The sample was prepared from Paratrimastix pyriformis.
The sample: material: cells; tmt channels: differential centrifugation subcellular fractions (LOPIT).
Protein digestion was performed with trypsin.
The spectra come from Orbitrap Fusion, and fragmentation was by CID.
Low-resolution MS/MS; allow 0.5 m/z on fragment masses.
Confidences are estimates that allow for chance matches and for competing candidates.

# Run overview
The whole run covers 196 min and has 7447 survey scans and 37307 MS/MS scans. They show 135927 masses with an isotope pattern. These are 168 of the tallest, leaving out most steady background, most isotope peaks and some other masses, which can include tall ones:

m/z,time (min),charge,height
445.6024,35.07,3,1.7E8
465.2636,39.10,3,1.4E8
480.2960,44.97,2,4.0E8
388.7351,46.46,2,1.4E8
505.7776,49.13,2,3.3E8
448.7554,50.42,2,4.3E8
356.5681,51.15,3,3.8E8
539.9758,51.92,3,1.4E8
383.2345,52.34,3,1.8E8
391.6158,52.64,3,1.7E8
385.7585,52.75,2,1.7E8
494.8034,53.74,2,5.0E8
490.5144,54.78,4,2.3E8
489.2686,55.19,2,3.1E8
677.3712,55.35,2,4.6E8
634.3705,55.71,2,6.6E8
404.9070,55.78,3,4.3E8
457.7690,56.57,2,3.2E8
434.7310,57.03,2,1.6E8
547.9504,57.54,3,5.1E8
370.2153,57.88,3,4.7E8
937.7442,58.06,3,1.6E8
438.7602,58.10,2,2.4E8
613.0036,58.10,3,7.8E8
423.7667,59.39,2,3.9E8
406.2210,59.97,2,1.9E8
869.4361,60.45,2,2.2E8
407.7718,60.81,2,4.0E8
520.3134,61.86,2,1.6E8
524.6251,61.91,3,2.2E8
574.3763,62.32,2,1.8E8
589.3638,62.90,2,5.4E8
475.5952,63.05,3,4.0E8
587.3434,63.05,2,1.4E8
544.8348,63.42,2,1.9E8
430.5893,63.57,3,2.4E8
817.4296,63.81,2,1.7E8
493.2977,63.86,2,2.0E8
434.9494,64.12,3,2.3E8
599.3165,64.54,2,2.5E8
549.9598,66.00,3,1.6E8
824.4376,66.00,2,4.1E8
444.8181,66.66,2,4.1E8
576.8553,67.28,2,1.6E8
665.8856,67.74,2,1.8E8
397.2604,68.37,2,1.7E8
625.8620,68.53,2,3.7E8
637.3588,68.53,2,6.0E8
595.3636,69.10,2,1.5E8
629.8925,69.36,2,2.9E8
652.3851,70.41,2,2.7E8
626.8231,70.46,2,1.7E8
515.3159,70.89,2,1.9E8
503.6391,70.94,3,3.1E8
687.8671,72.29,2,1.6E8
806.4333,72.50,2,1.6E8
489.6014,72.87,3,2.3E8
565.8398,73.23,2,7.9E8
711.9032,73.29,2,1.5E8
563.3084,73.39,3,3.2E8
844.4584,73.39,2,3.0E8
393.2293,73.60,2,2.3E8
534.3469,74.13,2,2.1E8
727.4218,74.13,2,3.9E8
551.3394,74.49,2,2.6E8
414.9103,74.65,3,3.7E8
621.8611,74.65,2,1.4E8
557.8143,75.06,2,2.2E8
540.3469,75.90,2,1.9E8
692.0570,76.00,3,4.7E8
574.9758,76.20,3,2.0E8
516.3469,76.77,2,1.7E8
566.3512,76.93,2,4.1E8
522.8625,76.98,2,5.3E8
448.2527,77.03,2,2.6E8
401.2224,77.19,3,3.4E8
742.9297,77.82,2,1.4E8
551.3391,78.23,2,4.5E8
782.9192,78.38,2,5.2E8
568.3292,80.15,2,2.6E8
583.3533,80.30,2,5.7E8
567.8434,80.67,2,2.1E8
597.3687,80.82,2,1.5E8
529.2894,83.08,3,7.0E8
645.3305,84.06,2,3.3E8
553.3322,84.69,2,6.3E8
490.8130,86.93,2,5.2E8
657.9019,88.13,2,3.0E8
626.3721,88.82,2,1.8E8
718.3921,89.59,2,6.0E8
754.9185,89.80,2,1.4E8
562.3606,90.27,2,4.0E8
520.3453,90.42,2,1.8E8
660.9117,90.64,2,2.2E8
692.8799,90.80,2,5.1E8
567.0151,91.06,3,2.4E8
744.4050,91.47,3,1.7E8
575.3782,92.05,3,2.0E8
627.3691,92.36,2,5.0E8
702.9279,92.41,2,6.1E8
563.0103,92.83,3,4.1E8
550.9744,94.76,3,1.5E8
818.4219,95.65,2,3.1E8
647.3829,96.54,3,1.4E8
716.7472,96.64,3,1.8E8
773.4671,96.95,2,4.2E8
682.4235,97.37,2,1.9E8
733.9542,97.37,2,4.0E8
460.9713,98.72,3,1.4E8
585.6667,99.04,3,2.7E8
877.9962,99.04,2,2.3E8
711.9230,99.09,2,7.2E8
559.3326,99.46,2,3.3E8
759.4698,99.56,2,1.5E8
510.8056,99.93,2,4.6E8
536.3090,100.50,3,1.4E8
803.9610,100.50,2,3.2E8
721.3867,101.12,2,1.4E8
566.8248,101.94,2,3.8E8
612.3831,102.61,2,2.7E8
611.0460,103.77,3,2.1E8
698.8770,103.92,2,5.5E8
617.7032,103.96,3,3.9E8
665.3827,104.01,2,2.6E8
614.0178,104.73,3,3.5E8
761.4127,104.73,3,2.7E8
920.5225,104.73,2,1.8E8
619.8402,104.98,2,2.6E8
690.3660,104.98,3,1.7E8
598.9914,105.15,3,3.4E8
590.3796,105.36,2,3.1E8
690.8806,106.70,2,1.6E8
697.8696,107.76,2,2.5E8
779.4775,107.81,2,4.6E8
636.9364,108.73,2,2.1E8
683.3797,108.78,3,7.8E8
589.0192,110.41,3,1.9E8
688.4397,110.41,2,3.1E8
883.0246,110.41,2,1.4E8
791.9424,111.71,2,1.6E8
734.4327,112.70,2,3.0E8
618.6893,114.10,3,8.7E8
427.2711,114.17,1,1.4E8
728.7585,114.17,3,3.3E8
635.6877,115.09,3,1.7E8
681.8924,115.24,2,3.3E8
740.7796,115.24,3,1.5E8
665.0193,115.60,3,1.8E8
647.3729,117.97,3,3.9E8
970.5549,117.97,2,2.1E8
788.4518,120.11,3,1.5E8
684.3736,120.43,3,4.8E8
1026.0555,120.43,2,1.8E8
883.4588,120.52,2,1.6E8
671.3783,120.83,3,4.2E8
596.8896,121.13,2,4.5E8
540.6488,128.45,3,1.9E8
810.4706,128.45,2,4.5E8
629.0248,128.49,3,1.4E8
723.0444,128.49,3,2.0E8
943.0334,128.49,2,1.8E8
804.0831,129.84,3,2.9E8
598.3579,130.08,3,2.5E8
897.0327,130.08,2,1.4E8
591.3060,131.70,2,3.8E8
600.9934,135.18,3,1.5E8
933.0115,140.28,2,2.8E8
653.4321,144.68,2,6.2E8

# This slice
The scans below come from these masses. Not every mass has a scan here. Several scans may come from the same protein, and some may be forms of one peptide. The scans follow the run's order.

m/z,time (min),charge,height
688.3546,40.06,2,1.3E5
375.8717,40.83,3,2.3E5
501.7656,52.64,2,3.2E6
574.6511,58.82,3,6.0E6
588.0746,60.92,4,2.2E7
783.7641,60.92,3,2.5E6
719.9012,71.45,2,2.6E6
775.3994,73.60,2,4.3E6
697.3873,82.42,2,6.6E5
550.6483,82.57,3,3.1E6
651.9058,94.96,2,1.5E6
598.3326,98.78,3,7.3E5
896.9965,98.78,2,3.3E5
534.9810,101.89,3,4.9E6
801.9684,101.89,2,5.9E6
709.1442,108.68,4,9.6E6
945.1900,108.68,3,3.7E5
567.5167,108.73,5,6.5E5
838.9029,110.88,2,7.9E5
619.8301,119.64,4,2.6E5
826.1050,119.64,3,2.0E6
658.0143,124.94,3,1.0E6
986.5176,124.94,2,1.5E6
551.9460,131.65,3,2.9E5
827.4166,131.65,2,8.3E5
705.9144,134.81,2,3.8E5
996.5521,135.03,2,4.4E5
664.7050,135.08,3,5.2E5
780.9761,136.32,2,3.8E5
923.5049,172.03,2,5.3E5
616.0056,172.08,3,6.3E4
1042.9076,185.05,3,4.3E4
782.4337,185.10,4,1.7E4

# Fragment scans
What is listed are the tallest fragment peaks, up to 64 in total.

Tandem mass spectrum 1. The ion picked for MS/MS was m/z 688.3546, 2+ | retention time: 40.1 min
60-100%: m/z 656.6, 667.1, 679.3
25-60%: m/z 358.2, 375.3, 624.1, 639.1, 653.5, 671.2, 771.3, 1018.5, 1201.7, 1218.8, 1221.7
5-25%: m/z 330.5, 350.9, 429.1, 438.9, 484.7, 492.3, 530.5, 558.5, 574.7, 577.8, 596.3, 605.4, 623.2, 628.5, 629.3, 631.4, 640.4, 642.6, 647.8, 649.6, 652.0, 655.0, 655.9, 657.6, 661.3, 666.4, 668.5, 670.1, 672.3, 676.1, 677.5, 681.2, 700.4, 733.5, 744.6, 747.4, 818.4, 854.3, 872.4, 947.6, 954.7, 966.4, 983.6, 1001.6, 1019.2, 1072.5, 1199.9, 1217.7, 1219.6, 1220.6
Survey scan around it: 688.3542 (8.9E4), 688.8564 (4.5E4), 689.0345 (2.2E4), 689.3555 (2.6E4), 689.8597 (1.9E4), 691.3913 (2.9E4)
Peak assignments: y3 +AER 375.3, y5 +TE 605.4, y7 +AA 747.4, y8 +A 818.4, y9 +E 947.6, y10 +A 1018.5, b1 +(tmt)-Q 358.2, b2 +A 429.1, b3 +E 558.5, b4 +A 629.3, b5 +A 700.4, b6 +A 771.3, b7 +T 872.4, b8 +E 1001.6, b9 +A 1072.5, b10 +E 1201.7, b8-18 983.6, a3 530.5, precursor-18^2 679.3
Candidates, best first:
1. (tmt)-QAEAAATEAER (confidence 99%)

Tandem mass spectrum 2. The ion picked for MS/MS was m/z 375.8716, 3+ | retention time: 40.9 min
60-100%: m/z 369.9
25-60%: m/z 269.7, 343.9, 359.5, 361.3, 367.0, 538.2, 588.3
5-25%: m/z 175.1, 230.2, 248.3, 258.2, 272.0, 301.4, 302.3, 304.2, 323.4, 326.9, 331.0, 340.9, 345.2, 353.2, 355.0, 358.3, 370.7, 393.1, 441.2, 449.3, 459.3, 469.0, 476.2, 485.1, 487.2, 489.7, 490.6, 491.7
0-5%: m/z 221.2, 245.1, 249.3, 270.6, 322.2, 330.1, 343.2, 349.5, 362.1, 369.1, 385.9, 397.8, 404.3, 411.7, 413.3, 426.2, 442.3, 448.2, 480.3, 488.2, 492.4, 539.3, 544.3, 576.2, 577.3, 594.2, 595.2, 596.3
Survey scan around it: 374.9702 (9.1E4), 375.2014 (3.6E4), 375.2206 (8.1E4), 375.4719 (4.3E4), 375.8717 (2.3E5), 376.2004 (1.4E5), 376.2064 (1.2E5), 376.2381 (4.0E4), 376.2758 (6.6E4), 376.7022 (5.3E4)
Peak assignments: y1 +R 175.1, y2 +E 304.2, y3 +H 441.2, y4 +P 538.2, y4^2 269.7, b2 +(tmt)-AW 487.2, b3 +T 588.3, a2 459.3, precursor-18^3 369.9, y3 iso1 442.3, b2 iso1 488.2, y4 iso1 539.3
Candidates, best first:
1. (tmt)-AWTPHER (confidence 80%)

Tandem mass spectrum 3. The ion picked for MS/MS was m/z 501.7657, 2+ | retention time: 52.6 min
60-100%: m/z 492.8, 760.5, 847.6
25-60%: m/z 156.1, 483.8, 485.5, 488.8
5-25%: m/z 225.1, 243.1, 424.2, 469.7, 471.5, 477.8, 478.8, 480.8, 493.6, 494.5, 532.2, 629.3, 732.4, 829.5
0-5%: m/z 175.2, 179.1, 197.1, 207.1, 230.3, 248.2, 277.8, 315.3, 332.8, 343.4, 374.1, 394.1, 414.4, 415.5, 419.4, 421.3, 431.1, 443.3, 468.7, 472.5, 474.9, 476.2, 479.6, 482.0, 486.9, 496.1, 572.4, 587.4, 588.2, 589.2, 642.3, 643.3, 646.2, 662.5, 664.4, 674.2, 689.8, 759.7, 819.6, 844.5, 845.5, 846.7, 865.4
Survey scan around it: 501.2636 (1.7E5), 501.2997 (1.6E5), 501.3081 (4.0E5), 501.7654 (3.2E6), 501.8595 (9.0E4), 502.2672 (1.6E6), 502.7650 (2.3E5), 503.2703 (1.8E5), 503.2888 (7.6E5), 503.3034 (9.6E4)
Peak assignments: y1 +H 156.1, y2 +S 243.1, y3 +M 374.1, y4 +G 431.1, y5 +T 532.2, b1 +(tmt)-L 343.4, b2 +Q 471.5, b3 +T 572.4, b4 +G 629.3, b5 +M 760.5, b6 +S 847.6, y2-18 225.1, y6-17 643.3, b6-18 829.5, a1 315.3, a2 443.3, a5 732.4, precursor-18^2 492.8, b2 iso1 472.5
Candidates, best first:
1. (tmt)-LQTGMSH (confidence 99%)

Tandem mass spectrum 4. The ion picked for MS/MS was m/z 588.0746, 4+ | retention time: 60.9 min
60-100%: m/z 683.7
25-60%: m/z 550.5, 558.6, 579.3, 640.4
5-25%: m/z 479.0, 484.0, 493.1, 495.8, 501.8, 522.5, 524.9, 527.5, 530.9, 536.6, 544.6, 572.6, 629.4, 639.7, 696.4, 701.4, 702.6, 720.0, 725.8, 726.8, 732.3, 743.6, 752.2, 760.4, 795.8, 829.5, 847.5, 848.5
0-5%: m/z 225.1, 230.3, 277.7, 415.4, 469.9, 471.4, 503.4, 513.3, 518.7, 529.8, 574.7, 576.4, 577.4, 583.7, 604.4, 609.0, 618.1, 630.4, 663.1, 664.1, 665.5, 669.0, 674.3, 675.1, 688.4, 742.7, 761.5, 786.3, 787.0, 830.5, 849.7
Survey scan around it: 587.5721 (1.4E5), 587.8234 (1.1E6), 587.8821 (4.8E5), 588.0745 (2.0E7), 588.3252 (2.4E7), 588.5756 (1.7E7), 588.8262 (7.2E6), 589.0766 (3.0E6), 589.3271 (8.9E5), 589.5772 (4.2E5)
Compared with scan 3, this peptide measures about 1346.75 Da heavier. Recurring here: scan 3's b2, b4, b5 and b6.
Peak assignments: y5 503.4, y6 +T 604.4, y7 +P 701.4, y9^2 +GK(tmt) 558.6, y11^2 +SY 683.7, y12^2 +H 752.2, y12^3 501.8, y13^2 +S 795.8, b2 +(tmt)-LQ 471.4, b4 +TG 629.4, b5 +M 760.4, b6 +S 847.5, b7^2 +H 493.1, b8^2 +S 536.6, b17^3 725.8, b6-18 829.5, b4 iso1 630.4, y7 iso1 702.6, b5 iso1 761.5, b6 iso1 848.5
Candidates, best first:
1. (tmt)-LQTGMSHSYGK(tmt)PTGTVAR (confidence 99%)

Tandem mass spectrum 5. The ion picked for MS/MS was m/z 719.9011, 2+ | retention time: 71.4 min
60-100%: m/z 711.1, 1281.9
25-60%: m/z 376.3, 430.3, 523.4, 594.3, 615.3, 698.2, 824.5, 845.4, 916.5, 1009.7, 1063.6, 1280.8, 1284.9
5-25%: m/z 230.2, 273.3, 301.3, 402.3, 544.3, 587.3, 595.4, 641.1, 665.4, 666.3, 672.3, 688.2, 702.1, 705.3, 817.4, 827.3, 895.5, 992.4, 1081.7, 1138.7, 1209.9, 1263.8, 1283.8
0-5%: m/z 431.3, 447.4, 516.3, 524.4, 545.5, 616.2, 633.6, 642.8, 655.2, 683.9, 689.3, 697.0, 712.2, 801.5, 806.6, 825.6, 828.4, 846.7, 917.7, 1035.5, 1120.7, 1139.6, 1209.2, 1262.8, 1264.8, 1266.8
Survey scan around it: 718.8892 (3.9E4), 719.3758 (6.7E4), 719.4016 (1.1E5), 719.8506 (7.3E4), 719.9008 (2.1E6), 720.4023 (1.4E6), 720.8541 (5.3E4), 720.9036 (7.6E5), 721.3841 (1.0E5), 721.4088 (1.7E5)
Peak assignments: y1 +K(tmt) 376.3, y2 +F 523.4, y3 +A 594.3, y5 +TE 824.5, y6 +A 895.5, y7 +N 1009.7, y8 +E 1138.7, b1 +(tmt)-A 301.3, b2 +E 430.3, b3 +N 544.3, b4 +A 615.3, b6 +TE 845.4, b7 +A 916.5, b8 +F 1063.6, y5-18 806.6, y8-18 1120.7, b6-18 827.3, a1 273.3, a2 402.3, a3 516.3, a6 817.4, a8 1035.5, precursor-18^2 711.1, b2 iso1 431.3, y2 iso1 524.4, y3 iso1 595.4, b4 iso1 616.2, y5 iso1 825.6, b7 iso1 917.7, y8 iso1 1139.6
Candidates, best first:
1. (tmt)-AENATEAFK(tmt) (confidence 99%)

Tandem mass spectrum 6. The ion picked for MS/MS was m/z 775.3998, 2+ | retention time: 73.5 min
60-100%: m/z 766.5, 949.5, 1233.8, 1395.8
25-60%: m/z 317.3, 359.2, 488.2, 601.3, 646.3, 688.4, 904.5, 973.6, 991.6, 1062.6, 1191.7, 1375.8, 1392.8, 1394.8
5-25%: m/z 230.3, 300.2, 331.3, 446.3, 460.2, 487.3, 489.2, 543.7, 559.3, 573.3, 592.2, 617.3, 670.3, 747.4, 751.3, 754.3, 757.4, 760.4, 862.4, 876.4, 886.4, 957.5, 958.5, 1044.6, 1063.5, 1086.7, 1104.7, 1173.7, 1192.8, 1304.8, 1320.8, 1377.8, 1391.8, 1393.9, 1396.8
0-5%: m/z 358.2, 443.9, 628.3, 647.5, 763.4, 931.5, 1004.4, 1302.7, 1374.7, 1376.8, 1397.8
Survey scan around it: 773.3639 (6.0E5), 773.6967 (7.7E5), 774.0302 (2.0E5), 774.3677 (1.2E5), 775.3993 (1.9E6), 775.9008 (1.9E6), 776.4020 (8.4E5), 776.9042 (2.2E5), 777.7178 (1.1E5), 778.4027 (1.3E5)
Peak assignments: y3 +AAR 317.3, y4 +E 446.3, y5 +L 559.3, y6 +S 646.3, y8 +SE 862.4, y9 +S 949.5, y10 +L 1062.6, y11 +Q(deam) 1191.7, b1 +(tmt)-E 359.2, b2 +Q(deam) 488.2, b3 +L 601.3, b4 +S 688.4, b6 +SE 904.5, b7 +S 991.6, b8 +L 1104.7, b9 +E 1233.8, b10 +A 1304.8, b11 +A 1375.8, y3-17 300.2, y6-18 628.3, y9-18 931.5, y10-18 1044.6, y11-18 1173.7, b4-18 670.3, b6-18 886.4, b7-18 973.6, b8-18 1086.7, a1 331.3, a2 460.2, a3 573.3, a5 747.4, a6 876.4, b5-18 or y7-18 757.4, precursor-18^2 766.5, b2 iso1 489.2, y6 iso1 647.5, y10 iso1 1063.5, y11 iso1 1192.8, b11 iso1 1376.8
Candidates, best first:
1. (tmt)-EQ(deam)LSSESLEAAR (confidence 99%)

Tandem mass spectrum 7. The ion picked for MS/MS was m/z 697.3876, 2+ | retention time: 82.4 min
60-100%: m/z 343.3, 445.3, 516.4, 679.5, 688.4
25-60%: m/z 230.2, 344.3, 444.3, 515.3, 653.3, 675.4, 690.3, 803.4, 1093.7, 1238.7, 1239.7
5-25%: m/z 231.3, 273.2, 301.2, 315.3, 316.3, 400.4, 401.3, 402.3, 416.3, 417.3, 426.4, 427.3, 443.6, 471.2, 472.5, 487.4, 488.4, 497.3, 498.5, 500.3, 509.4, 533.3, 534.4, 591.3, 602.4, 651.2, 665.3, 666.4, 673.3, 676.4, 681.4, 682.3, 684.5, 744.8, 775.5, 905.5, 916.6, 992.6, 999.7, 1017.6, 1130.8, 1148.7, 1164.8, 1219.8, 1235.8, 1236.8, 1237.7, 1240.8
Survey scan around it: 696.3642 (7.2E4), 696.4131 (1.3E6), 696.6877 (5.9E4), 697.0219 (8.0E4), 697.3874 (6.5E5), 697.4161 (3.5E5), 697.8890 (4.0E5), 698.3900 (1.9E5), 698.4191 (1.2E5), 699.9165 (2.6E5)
Peak assignments: y5 591.3, y8 +SNI 905.5, y9 +S 992.6, y10 +T 1093.7, b1 +(tmt)-A 301.2, b5 690.3, b6 +I 803.4, b7 +L 916.6, b8 +T 1017.6, b9 +M 1148.7, b10 +A 1219.8, b3-18 471.2, b5-17 673.3, b8-18 999.7, b9-18 1130.8, a1 273.2, a6 775.5, precursor-18^2 688.4
Candidates, best first:
1. (tmt)-ATSSNILTMAR (confidence 99%)

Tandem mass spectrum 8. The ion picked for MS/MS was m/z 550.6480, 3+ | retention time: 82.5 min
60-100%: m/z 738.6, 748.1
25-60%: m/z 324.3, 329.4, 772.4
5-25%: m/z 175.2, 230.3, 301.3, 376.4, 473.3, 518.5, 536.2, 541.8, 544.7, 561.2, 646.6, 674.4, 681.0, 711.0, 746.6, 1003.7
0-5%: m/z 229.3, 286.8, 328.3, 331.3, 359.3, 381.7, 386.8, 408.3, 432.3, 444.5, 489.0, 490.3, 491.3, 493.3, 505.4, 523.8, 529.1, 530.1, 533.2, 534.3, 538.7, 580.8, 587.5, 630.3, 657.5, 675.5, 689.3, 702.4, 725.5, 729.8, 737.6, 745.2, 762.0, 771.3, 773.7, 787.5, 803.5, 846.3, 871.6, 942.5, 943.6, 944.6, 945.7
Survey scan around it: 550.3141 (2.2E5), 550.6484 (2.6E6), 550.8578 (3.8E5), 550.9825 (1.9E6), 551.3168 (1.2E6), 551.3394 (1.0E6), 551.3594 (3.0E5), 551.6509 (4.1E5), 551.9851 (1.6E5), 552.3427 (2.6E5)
Peak assignments: y1 +R 175.2, y3^2 +K(tmt)D 324.3, y6^2 +LTD 489.0, y9^2 +MAL 646.6, b1 +(tmt)-E 359.3, b2 +M 490.3, b3 +A 561.2, b4 +L 674.4, b5 +L 787.5, b7 +TD 1003.7, b8^2 +K(tmt) 681.0, b9^2 +D 738.6, a1 331.3, precursor-18^3 544.7, b2 iso1 491.3, b4 iso1 675.5
Candidates, best first:
1. (tmt)-EMALLTDK(tmt)DR (confidence 99%)

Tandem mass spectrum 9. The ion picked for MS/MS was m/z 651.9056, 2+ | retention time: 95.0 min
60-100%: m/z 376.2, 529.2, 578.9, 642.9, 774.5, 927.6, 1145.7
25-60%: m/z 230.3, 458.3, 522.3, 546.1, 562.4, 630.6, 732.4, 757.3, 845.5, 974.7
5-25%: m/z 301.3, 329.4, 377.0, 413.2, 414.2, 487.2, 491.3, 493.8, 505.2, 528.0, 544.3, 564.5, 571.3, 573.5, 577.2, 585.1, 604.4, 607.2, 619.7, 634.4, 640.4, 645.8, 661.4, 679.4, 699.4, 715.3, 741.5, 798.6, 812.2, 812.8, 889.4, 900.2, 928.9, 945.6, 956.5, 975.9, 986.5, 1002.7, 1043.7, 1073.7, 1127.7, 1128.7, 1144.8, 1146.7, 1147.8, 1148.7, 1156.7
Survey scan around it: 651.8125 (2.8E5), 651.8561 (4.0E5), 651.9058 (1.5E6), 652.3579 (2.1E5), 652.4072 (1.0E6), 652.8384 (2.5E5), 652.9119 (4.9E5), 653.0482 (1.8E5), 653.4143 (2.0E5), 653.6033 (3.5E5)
Peak assignments: y1 +K(tmt) 376.2, y2 +E 505.2, y3 +G 562.4, y4 +V 661.4, y5 +I 774.5, y6 +D 889.4, y7 +L 1002.7, b1 +(tmt)-A 301.3, b2 +L 414.2, b3 +D 529.2, b5 +IV 741.5, b6 +G 798.6, b7 +E 927.6, y3-18 544.3, precursor-18^2 642.9
Candidates, best first:
1. (tmt)-ALDIVGEK(tmt) (confidence 99%)

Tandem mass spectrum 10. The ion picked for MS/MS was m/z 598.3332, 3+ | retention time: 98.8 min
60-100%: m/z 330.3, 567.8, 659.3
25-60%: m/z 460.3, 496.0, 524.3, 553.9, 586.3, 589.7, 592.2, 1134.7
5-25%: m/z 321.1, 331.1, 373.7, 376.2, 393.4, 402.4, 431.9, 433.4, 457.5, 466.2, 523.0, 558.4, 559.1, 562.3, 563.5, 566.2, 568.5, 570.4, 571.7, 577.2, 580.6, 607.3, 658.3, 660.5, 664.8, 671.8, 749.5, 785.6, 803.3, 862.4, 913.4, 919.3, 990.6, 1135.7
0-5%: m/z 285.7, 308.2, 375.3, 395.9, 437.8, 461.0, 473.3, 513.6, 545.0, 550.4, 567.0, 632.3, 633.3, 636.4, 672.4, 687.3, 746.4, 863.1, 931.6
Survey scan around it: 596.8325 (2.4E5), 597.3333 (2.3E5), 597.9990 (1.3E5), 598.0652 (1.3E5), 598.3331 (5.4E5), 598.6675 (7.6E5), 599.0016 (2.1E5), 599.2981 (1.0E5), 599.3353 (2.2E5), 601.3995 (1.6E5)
Peak assignments: y1 +K(tmt) 376.2, y2 +G 433.4, y3 +E 562.3, y4 +P 659.3, y4^2 330.3, y5 +S 746.4, y5^2 373.7, y6 +G 803.3, y6^2 402.4, y7^2 +A 437.8, y8 +G 931.6, y8^2 466.2, y9^2 +L 523.0, b3 +(tmt)-DAG 473.3, b4 +Y 636.4, b5 +L 749.5, b6 +L 862.4, b6^2 431.9, b7 +G 919.3, b7^2 460.3, b8 +A 990.6, b8^2 496.0, b9^2 +G 524.3, b10 +S 1134.7, b10^2 567.8, y6-18 785.6, y8-18^2 457.5, b12-18^2 671.8, precursor-18^3 592.2, y4 iso1 660.5, b10 iso1 1135.7
Candidates, best first:
1. (tmt)-DAGYLLGAGSPEGK(tmt) (confidence 99%)

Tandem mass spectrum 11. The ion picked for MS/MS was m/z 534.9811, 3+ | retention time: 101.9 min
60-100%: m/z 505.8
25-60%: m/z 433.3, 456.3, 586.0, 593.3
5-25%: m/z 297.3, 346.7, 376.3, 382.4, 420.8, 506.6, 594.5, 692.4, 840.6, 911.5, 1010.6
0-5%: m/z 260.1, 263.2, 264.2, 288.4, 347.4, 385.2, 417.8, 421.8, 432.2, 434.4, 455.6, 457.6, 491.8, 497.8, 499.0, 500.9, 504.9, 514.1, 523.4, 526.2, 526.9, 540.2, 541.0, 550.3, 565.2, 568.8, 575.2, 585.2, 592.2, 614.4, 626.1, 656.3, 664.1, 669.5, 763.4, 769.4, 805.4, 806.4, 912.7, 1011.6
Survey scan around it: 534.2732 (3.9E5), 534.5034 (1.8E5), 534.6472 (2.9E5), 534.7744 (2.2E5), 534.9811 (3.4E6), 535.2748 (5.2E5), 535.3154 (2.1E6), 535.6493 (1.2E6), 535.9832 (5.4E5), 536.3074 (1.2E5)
Peak assignments: y1 +K(tmt) 376.3, y2 +G 433.3, y3 +C(cam) 593.3, y3^2 297.3, y4 +V 692.4, y4^2 346.7, y5 +A 763.4, y5^2 382.4, y6^2 +A 417.8, b4 656.3, b5 +L 769.4, b5^2 385.2, b6 +A 840.6, b6^2 420.8, b7 +A 911.5, b7^2 456.3, b8 +V 1010.6, b8^2 505.8, b9^2 +C(cam) 586.0, b10^2 +G 614.4, y2 iso1 434.4, y3 iso1 594.5, b7 iso1 912.7, b8 iso1 1011.6
Candidates, best first:
1. (tmt)-LSPELAAVC(cam)GK(tmt) (confidence 99%)

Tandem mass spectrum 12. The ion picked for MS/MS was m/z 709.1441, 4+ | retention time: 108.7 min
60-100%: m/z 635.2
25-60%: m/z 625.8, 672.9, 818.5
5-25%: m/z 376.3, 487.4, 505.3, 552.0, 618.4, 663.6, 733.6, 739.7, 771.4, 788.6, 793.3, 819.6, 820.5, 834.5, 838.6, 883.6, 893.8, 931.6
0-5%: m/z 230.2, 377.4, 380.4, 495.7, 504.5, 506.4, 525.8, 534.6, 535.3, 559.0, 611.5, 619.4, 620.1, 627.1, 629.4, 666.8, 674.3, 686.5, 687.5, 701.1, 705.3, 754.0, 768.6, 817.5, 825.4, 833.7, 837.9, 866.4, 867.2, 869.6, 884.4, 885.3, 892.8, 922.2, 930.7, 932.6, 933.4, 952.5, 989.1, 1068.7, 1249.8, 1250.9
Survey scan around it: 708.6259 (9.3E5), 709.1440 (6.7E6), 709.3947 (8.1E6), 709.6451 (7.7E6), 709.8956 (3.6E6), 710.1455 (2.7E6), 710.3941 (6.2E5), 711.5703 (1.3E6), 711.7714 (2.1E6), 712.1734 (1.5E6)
Peak assignments: y1 +K(tmt) 376.3, y2 +E 505.3, y3 +L 618.4, y5 +IS 818.5, y6 +L 931.6, y7 +H 1068.7, y11^2 793.3, b5^2 487.4, b6^2 +E 552.0, b7^2 +F 625.8, b9^2 +PC(cam) 754.0, b11^2 +C(cam)V 883.6, b12^3 +H 635.2, b13^3 +L 672.9, b15^3 +IS 739.7, b17^3 +LE 820.5, y4-18 687.5, b16-18^3 or b16-17^3 771.4, y1 iso1 377.4, y2 iso1 506.4, y3 iso1 619.4, y5 iso1 819.6, y6 iso1 932.6
Candidates, best first:
1. (tmt)-K(tmt)ATVDEFPC(cam)C(cam)VHLISLEK(tmt) (confidence 99%)

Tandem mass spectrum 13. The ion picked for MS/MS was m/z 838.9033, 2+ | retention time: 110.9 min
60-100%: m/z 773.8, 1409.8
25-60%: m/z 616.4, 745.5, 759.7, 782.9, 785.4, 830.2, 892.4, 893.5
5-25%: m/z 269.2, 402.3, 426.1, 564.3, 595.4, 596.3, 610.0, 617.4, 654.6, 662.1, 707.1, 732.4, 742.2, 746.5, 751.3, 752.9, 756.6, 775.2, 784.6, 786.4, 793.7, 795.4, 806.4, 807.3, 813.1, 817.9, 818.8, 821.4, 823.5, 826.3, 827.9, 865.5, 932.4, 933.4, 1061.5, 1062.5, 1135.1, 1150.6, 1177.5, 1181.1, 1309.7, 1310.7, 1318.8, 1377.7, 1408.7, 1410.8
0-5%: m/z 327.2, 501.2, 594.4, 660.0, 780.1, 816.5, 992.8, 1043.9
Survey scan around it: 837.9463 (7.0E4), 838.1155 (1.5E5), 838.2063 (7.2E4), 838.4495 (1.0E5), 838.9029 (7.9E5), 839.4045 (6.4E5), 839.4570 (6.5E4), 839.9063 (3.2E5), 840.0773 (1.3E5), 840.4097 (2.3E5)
Peak assignments: y2 +HL 269.2, y6 785.4, y7 +F 932.4, y8 +E 1061.5, b2 +(tmt)-AT 402.3, b4 +VD 616.4, b5 +E 745.5, b6 +F 892.4, b9 +PC(cam)C(cam) 1309.7, b10 +V 1408.7, precursor-18^2 830.2, b4 iso1 617.4, b5 iso1 746.5
Candidates, best first:
1. (tmt)-ATVDEFPC(cam)C(cam)VHL (confidence 99%)

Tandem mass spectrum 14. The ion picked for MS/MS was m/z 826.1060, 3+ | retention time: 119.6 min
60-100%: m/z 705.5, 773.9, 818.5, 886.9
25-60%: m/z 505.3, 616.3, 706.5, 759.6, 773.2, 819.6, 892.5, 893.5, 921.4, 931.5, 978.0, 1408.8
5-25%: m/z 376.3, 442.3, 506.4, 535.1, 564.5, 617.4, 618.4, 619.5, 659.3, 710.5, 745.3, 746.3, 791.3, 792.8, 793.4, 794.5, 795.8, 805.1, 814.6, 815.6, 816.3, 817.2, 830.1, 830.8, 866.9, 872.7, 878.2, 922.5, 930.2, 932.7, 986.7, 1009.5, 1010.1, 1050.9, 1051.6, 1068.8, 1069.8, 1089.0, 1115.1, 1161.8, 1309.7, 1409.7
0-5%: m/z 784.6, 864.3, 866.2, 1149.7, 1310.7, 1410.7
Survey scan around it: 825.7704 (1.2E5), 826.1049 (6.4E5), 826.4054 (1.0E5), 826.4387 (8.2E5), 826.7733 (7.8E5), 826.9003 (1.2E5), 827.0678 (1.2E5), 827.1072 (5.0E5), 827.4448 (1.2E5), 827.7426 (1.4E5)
Relative to scan 12, this peptide measures about 357.25 Da lighter. Recurring here: scan 12's y1, y2, y3, y5 and y7.
Peak assignments: y1 +K(tmt) 376.3, y2 +E 505.3, y3 +L 618.4, y4 +S 705.5, y5 +I 818.5, y7 +HL 1068.8, y7^2 535.1, y11^2 792.8, b4 616.3, b5 +E 745.3, b6 +F 892.5, b11^2 773.2, b12^2 +L 830.1, b13^2 +I 886.9, b14^2 +S 930.2, b15^2 +L 986.7, y6 or y13^2 931.5, y2 iso1 506.4, b4 iso1 617.4, y3 iso1 619.5, y4 iso1 706.5, b5 iso1 746.3, y5 iso1 819.6, b6 iso1 893.5, y7 iso1 1069.8
Candidates, best first:
1. (tmt)-ATVDEFPC(cam)C(cam)VHLISLEK(tmt) (confidence 99%)

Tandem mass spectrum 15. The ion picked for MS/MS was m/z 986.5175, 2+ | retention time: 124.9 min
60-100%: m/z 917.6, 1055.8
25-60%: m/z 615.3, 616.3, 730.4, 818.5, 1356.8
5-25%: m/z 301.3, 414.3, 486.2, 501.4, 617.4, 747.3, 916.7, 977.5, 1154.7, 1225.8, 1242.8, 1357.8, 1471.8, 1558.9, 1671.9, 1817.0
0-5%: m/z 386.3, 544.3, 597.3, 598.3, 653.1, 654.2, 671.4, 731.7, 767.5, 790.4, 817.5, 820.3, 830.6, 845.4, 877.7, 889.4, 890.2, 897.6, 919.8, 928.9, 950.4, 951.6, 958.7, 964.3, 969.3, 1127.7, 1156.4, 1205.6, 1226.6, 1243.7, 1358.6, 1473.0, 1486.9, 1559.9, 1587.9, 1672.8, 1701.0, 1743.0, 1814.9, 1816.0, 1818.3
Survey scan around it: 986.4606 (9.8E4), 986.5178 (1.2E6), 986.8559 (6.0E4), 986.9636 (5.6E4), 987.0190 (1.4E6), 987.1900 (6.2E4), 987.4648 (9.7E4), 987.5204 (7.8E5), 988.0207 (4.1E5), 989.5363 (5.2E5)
Peak assignments: y4 486.2, y5 +E 615.3, y6 +D 730.4, y7 +D 845.4, y8 +L 958.7, y9 +P 1055.8, y10 +V 1154.7, y11 +A 1225.8, y12 +M 1356.8, y13 +D 1471.8, y14 +S 1558.9, y15 +L 1671.9, b1 +(tmt)-A 301.3, b2 +L 414.3, b3 +S 501.4, b4 +D 616.3, b5 +M 747.3, b6 +A 818.5, b7 +V 917.6, b9 +PL 1127.7, b10 +D 1242.8, b12 +DE 1486.9, b13 +T 1587.9, b14 +L 1701.0, y5-18 597.3, a2 386.3, a6 790.4, precursor-18^2 977.5, y5-18 iso1 598.3, b4 iso1 617.4, y11 iso1 1226.6, b10 iso1 1243.7, y13 iso1 1473.0, y15 iso1 1672.8
Candidates, best first:
1. (tmt)-ALSDMAVPLDDETLPR (confidence 99%)

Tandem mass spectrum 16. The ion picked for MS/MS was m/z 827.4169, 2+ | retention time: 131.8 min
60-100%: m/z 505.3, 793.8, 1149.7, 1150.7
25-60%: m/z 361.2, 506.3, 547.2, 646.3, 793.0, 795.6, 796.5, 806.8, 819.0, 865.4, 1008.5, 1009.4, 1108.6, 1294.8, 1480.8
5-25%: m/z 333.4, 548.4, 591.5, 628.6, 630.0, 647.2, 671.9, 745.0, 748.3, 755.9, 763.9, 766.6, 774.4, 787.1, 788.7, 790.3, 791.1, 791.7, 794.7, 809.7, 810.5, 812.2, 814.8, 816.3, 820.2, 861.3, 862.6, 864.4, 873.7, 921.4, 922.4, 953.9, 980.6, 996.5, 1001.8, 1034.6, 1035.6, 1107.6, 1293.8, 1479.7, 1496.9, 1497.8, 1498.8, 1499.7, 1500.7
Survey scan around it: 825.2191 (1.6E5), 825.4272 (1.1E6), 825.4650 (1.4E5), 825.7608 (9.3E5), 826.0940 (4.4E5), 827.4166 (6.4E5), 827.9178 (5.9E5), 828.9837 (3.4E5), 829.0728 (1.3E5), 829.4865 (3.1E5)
Peak assignments: y4 505.3, y7 +GLD 790.3, y8 +A 861.3, y9 +F 1008.5, y10 +V 1107.6, b1 +(tmt)-M 361.2, b2 +W 547.2, b3 +V 646.3, b5 +FA 864.4, b6 +G 921.4, b7 +L 1034.6, b8 +D 1149.7, b11 +SNE 1479.7, b2 iso1 548.4, b3 iso1 647.2
Candidates, best first:
1. (tmt)-MWVFAGLDSNER (confidence 99%)

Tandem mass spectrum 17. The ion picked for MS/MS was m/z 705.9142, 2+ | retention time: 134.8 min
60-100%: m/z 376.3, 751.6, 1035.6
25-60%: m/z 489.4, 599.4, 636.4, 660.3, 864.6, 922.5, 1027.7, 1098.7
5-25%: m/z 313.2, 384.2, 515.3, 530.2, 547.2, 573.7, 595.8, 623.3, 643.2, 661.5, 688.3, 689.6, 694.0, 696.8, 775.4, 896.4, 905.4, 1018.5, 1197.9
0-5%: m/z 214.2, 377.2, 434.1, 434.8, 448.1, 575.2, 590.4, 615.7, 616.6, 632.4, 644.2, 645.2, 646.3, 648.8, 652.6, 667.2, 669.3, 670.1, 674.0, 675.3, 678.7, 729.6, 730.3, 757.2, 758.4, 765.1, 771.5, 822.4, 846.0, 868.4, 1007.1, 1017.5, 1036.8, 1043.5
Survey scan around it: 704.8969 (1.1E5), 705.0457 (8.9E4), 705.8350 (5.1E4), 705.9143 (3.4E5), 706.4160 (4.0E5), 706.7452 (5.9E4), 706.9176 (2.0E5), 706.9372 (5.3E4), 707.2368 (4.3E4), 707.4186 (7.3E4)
Peak assignments: y1 +K(tmt) 376.3, y2 +L 489.4, y3 +F 636.4, y4 +D 751.6, y5 +L 864.6, y6 +Y 1027.7, y7 +A 1098.7, y8^2 +V 599.4, b2 +NV 214.2, b3 +V 313.2, b4 +A 384.2, b5 +Y 547.2, b6 +L 660.3, b7 +D 775.4, b8 +F 922.5, b9 +L 1035.6, b5-17 530.2, b7-17 758.4, b8-17 905.4, b9-18 1017.5, b9-17 1018.5, a6 632.4, precursor-18^2 696.8, y1 iso1 377.2, b6 iso1 661.5, b9 iso1 1036.8
Candidates, best first:
1. NVVAYLDFLK(tmt) (confidence 99%)

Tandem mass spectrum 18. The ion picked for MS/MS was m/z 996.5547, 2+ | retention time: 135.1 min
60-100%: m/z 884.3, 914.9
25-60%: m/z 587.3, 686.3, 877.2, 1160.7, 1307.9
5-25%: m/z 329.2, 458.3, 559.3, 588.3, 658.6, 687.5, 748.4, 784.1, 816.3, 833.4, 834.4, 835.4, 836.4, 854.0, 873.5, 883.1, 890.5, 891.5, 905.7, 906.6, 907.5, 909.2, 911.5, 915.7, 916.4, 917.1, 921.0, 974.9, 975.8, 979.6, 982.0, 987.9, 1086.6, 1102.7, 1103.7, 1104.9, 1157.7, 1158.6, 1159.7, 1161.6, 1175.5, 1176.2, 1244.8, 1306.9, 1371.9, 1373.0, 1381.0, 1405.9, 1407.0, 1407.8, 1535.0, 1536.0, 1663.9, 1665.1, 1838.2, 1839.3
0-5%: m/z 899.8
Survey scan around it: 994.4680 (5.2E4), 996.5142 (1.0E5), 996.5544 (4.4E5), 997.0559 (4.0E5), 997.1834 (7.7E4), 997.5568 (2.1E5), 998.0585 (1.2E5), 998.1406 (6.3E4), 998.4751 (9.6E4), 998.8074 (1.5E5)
Peak assignments: y6 748.4, y8 +AS 906.6, y10 +PV 1102.7, y11 +G 1159.7, y12 +F 1306.9, y13 +V 1405.9, y14 +E 1535.0, y15 +E 1663.9, b1 +(tmt)-V 329.2, b2 +E 458.3, b3 +E 587.3, b4 +V 686.3, b5 +F 833.4, b6 +G 890.5, b8 +PV 1086.6, b9 +A 1157.7, b10 +S 1244.8, b6-17 873.5, a3 559.3, a4 658.6, precursor-18^2 987.9, b3 iso1 588.3, b4 iso1 687.5, b5 iso1 834.4, b6 iso1 891.5, y8 iso1 907.5, b9 iso1 1158.6
Candidates, best first:
1. (tmt)-VEEVFGPVASPLYTVR (confidence 99%)

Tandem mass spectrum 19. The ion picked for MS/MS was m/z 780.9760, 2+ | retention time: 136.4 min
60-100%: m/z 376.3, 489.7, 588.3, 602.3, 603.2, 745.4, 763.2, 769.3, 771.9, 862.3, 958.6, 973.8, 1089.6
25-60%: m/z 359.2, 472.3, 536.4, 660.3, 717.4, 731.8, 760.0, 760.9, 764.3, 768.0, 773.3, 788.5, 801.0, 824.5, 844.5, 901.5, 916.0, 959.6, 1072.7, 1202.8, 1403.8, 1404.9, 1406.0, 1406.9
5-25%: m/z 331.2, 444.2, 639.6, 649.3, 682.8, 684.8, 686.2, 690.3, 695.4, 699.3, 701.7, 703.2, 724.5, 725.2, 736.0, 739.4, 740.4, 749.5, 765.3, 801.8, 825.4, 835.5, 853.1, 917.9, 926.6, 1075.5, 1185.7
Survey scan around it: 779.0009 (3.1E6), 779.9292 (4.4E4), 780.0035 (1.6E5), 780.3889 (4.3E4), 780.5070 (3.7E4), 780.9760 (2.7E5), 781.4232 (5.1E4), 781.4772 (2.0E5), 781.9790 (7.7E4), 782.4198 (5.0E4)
Peak assignments: y1 +K(tmt) 376.3, y3 +VL 588.3, y4 +E 717.4, y5 +A 788.5, y6 +L 901.5, y7 +G 958.6, y8 +M 1089.6, y9 +L 1202.8, b1 +(tmt)-E 359.2, b2 +L 472.3, b4 +MG 660.3, b5 +L 773.3, b6 +A 844.5, b8 +EV 1072.7, b9 +L 1185.7, a1 331.2, a2 444.2, precursor-18^2 771.9, y7 iso1 959.6
Candidates, best first:
1. (tmt)-ELMGLAEVLK(tmt) (confidence 99%)

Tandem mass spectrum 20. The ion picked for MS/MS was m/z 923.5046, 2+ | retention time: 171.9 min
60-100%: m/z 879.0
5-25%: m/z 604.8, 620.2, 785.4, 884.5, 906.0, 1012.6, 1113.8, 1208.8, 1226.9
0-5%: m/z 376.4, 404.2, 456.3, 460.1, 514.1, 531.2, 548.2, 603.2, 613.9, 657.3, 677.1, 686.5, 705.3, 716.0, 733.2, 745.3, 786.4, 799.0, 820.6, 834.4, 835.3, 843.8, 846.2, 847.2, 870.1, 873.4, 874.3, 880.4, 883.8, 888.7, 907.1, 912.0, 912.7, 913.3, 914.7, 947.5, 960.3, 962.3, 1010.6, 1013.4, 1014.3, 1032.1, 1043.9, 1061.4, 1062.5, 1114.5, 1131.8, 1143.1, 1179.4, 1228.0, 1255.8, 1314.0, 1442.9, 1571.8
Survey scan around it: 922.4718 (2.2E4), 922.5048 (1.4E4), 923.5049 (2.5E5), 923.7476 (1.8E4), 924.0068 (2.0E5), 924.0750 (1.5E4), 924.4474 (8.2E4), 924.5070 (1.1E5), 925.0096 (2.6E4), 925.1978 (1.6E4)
Peak assignments: y6 620.2, y7 +L 733.2, y8 +T 834.4, y9 +Q 962.3, b5 785.4, b6 +V 884.5, b7 +Q 1012.6, b8 +T 1113.8, b9 +L 1226.9, b10 +S 1314.0, b11 +E 1442.9, y6-17 603.2, b9-18 1208.8, precursor-18^2 914.7, b5 iso1 786.4, y8 iso1 835.3, b9 iso1 1228.0
Candidates, best first:
1. (tmt)-IITEVVQTLSEENAA (confidence 99%)

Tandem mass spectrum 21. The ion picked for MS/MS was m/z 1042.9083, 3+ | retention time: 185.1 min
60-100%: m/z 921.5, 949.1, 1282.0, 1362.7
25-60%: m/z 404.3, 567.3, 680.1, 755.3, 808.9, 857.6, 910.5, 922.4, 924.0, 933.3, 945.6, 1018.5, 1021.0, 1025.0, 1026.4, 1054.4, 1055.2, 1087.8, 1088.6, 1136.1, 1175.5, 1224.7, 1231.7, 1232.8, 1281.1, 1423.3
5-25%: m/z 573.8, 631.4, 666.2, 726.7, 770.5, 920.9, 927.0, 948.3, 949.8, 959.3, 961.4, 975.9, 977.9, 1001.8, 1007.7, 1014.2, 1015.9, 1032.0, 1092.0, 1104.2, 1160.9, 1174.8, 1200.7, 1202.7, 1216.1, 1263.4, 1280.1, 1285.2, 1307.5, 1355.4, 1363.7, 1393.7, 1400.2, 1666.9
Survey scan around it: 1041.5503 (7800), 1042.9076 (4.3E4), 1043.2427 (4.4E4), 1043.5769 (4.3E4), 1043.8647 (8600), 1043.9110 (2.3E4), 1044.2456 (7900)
Peak assignments: y3 +TQR 404.3, y4 +Y 567.3, y7 +LQL 921.5, y11 1307.5, y19^2 1021.0, b3 +(tmt)-C(cam)LQ 631.4, b5 +LL 857.6, b7 +TE 1087.8, b8 +S 1174.8, b9 +G 1231.7, b15^2 910.5, b16^2 +T 961.4, b17^2 +D 1018.5, b18^2 +A 1054.4, b22^2 1281.1, b23^2 +Y 1362.7, y7 iso1 922.4, b9 iso1 1232.8
Candidates, best first:
1. (tmt)-C(cam)LQLLTESGPPPIALTDAVLQLYTQR (confidence 99%)

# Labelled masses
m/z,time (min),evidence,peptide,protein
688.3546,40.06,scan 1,(tmt)-QAEAAATEAER,Calpain-type cysteine protease ADL1 (A0ABQ8V085)
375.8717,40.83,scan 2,(tmt)-AWTPHER (uncertain),"Calpain-type cysteine protease ADL1 (A0ABQ8V085), if the peptide is right"
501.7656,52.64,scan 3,(tmt)-LQTGMSH,60S ribosomal protein L10 (A0ABQ8UHV8)
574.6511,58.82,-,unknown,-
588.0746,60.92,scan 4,(tmt)-LQTGMSHSYGK(tmt)PTGTVAR,60S ribosomal protein L10 (A0ABQ8UHV8)
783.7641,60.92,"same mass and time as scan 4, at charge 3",(tmt)-LQTGMSHSYGK(tmt)PTGTVAR,60S ribosomal protein L10 (A0ABQ8UHV8)
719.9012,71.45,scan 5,(tmt)-AENATEAFK(tmt),DnaJ subfamily B member 14 (A0ABQ8UPD2)
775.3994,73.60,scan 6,(tmt)-EQ(deam)LSSESLEAAR,60S ribosomal protein L10 (A0ABQ8UHV8)
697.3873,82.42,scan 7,(tmt)-ATSSNILTMAR,Apoptosis inhibitory 5 (A0ABQ8UMG6)
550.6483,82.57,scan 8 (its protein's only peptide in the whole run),(tmt)-EMALLTDK(tmt)DR,ATP-dependent RNA helicase (A0ABQ8UAC5) (rests on one peptide)
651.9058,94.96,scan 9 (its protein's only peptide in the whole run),(tmt)-ALDIVGEK(tmt),Aurora kinase (A0ABQ8USN2) (rests on one peptide)
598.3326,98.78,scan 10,(tmt)-DAGYLLGAGSPEGK(tmt),Calpain-type cysteine protease ADL1 (A0ABQ8V085)
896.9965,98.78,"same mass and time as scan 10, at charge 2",(tmt)-DAGYLLGAGSPEGK(tmt),Calpain-type cysteine protease ADL1 (A0ABQ8V085)
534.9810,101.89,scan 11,(tmt)-LSPELAAVC(cam)GK(tmt),SWIB/MDM2 and DEK domain protein (A0ABQ8UNX2)
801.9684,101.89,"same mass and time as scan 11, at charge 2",(tmt)-LSPELAAVC(cam)GK(tmt),SWIB/MDM2 and DEK domain protein (A0ABQ8UNX2)
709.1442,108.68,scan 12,(tmt)-K(tmt)ATVDEFPC(cam)C(cam)VHLISLEK(tmt),60S ribosomal protein L10 (A0ABQ8UHV8)
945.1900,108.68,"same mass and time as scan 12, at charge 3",(tmt)-K(tmt)ATVDEFPC(cam)C(cam)VHLISLEK(tmt),60S ribosomal protein L10 (A0ABQ8UHV8)
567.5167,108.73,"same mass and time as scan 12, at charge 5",(tmt)-K(tmt)ATVDEFPC(cam)C(cam)VHLISLEK(tmt),60S ribosomal protein L10 (A0ABQ8UHV8)
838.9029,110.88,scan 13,(tmt)-ATVDEFPC(cam)C(cam)VHL,60S ribosomal protein L10 (A0ABQ8UHV8)
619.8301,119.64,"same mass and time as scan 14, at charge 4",(tmt)-ATVDEFPC(cam)C(cam)VHLISLEK(tmt),60S ribosomal protein L10 (A0ABQ8UHV8)
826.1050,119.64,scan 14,(tmt)-ATVDEFPC(cam)C(cam)VHLISLEK(tmt),60S ribosomal protein L10 (A0ABQ8UHV8)
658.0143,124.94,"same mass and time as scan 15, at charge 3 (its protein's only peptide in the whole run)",(tmt)-ALSDMAVPLDDETLPR,DNA-directed RNA polymerase II subunit rpb3 (A0ABQ8UV80) (rests on one peptide)
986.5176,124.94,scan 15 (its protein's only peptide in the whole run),(tmt)-ALSDMAVPLDDETLPR,DNA-directed RNA polymerase II subunit rpb3 (A0ABQ8UV80) (rests on one peptide)
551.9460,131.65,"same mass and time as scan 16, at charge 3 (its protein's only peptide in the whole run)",(tmt)-MWVFAGLDSNER,Kelch repeat (A0ABQ8UE86) (rests on one peptide)
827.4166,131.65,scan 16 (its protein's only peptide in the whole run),(tmt)-MWVFAGLDSNER,Kelch repeat (A0ABQ8UE86) (rests on one peptide)
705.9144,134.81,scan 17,NVVAYLDFLK(tmt),Apoptosis inhibitory 5 (A0ABQ8UMG6)
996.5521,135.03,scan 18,(tmt)-VEEVFGPVASPLYTVR,H/ACA ribonucleoprotein complex non-core subunit NAF1 (A0ABQ8USP1)
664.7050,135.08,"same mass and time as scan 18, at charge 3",(tmt)-VEEVFGPVASPLYTVR,H/ACA ribonucleoprotein complex non-core subunit NAF1 (A0ABQ8USP1)
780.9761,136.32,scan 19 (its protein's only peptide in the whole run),(tmt)-ELMGLAEVLK(tmt),Eukaryotic translation initiation factor 4C (A0ABQ8UYP3) (rests on one peptide)
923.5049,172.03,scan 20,(tmt)-IITEVVQTLSEENAA,SWIB/MDM2 and DEK domain protein (A0ABQ8UNX2)
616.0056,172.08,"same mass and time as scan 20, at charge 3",(tmt)-IITEVVQTLSEENAA,SWIB/MDM2 and DEK domain protein (A0ABQ8UNX2)
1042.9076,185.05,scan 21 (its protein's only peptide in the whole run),(tmt)-C(cam)LQLLTESGPPPIALTDAVLQLYTQR,Cleavage polyadenylation specificity factor (A0ABQ8UEC4) (rests on one peptide)
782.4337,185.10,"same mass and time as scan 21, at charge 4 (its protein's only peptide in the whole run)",(tmt)-C(cam)LQLLTESGPPPIALTDAVLQLYTQR,Cleavage polyadenylation specificity factor (A0ABQ8UEC4) (rests on one peptide)

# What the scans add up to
- Scans 1 and 10: 2 peptides of Calpain-type cysteine protease ADL1 (PAPYR_1126, A0ABQ8V085). These scans cover residues 1176-1186 and 1851-1864 of its 2123 residues. Scan 2 may belong here too.
- Scans 3, 4, 6, 12, 13 and 14: 6 peptides of 60S ribosomal protein L10 (PAPYR_5334, A0ABQ8UHV8). These scans cover residues 40-69 and 111-128 of its 218 residues.
- Scans 7 and 17: 2 peptides of Apoptosis inhibitory 5 (PAPYR_4400, A0ABQ8UMG6). These scans cover residues 401-410 and 424-434 of its 711 residues.
- Scans 11 and 20: 2 peptides of SWIB/MDM2 and DEK domain protein (PAPYR_3864, A0ABQ8UNX2). These scans cover residues 86-100 and 199-209 of its 299 residues.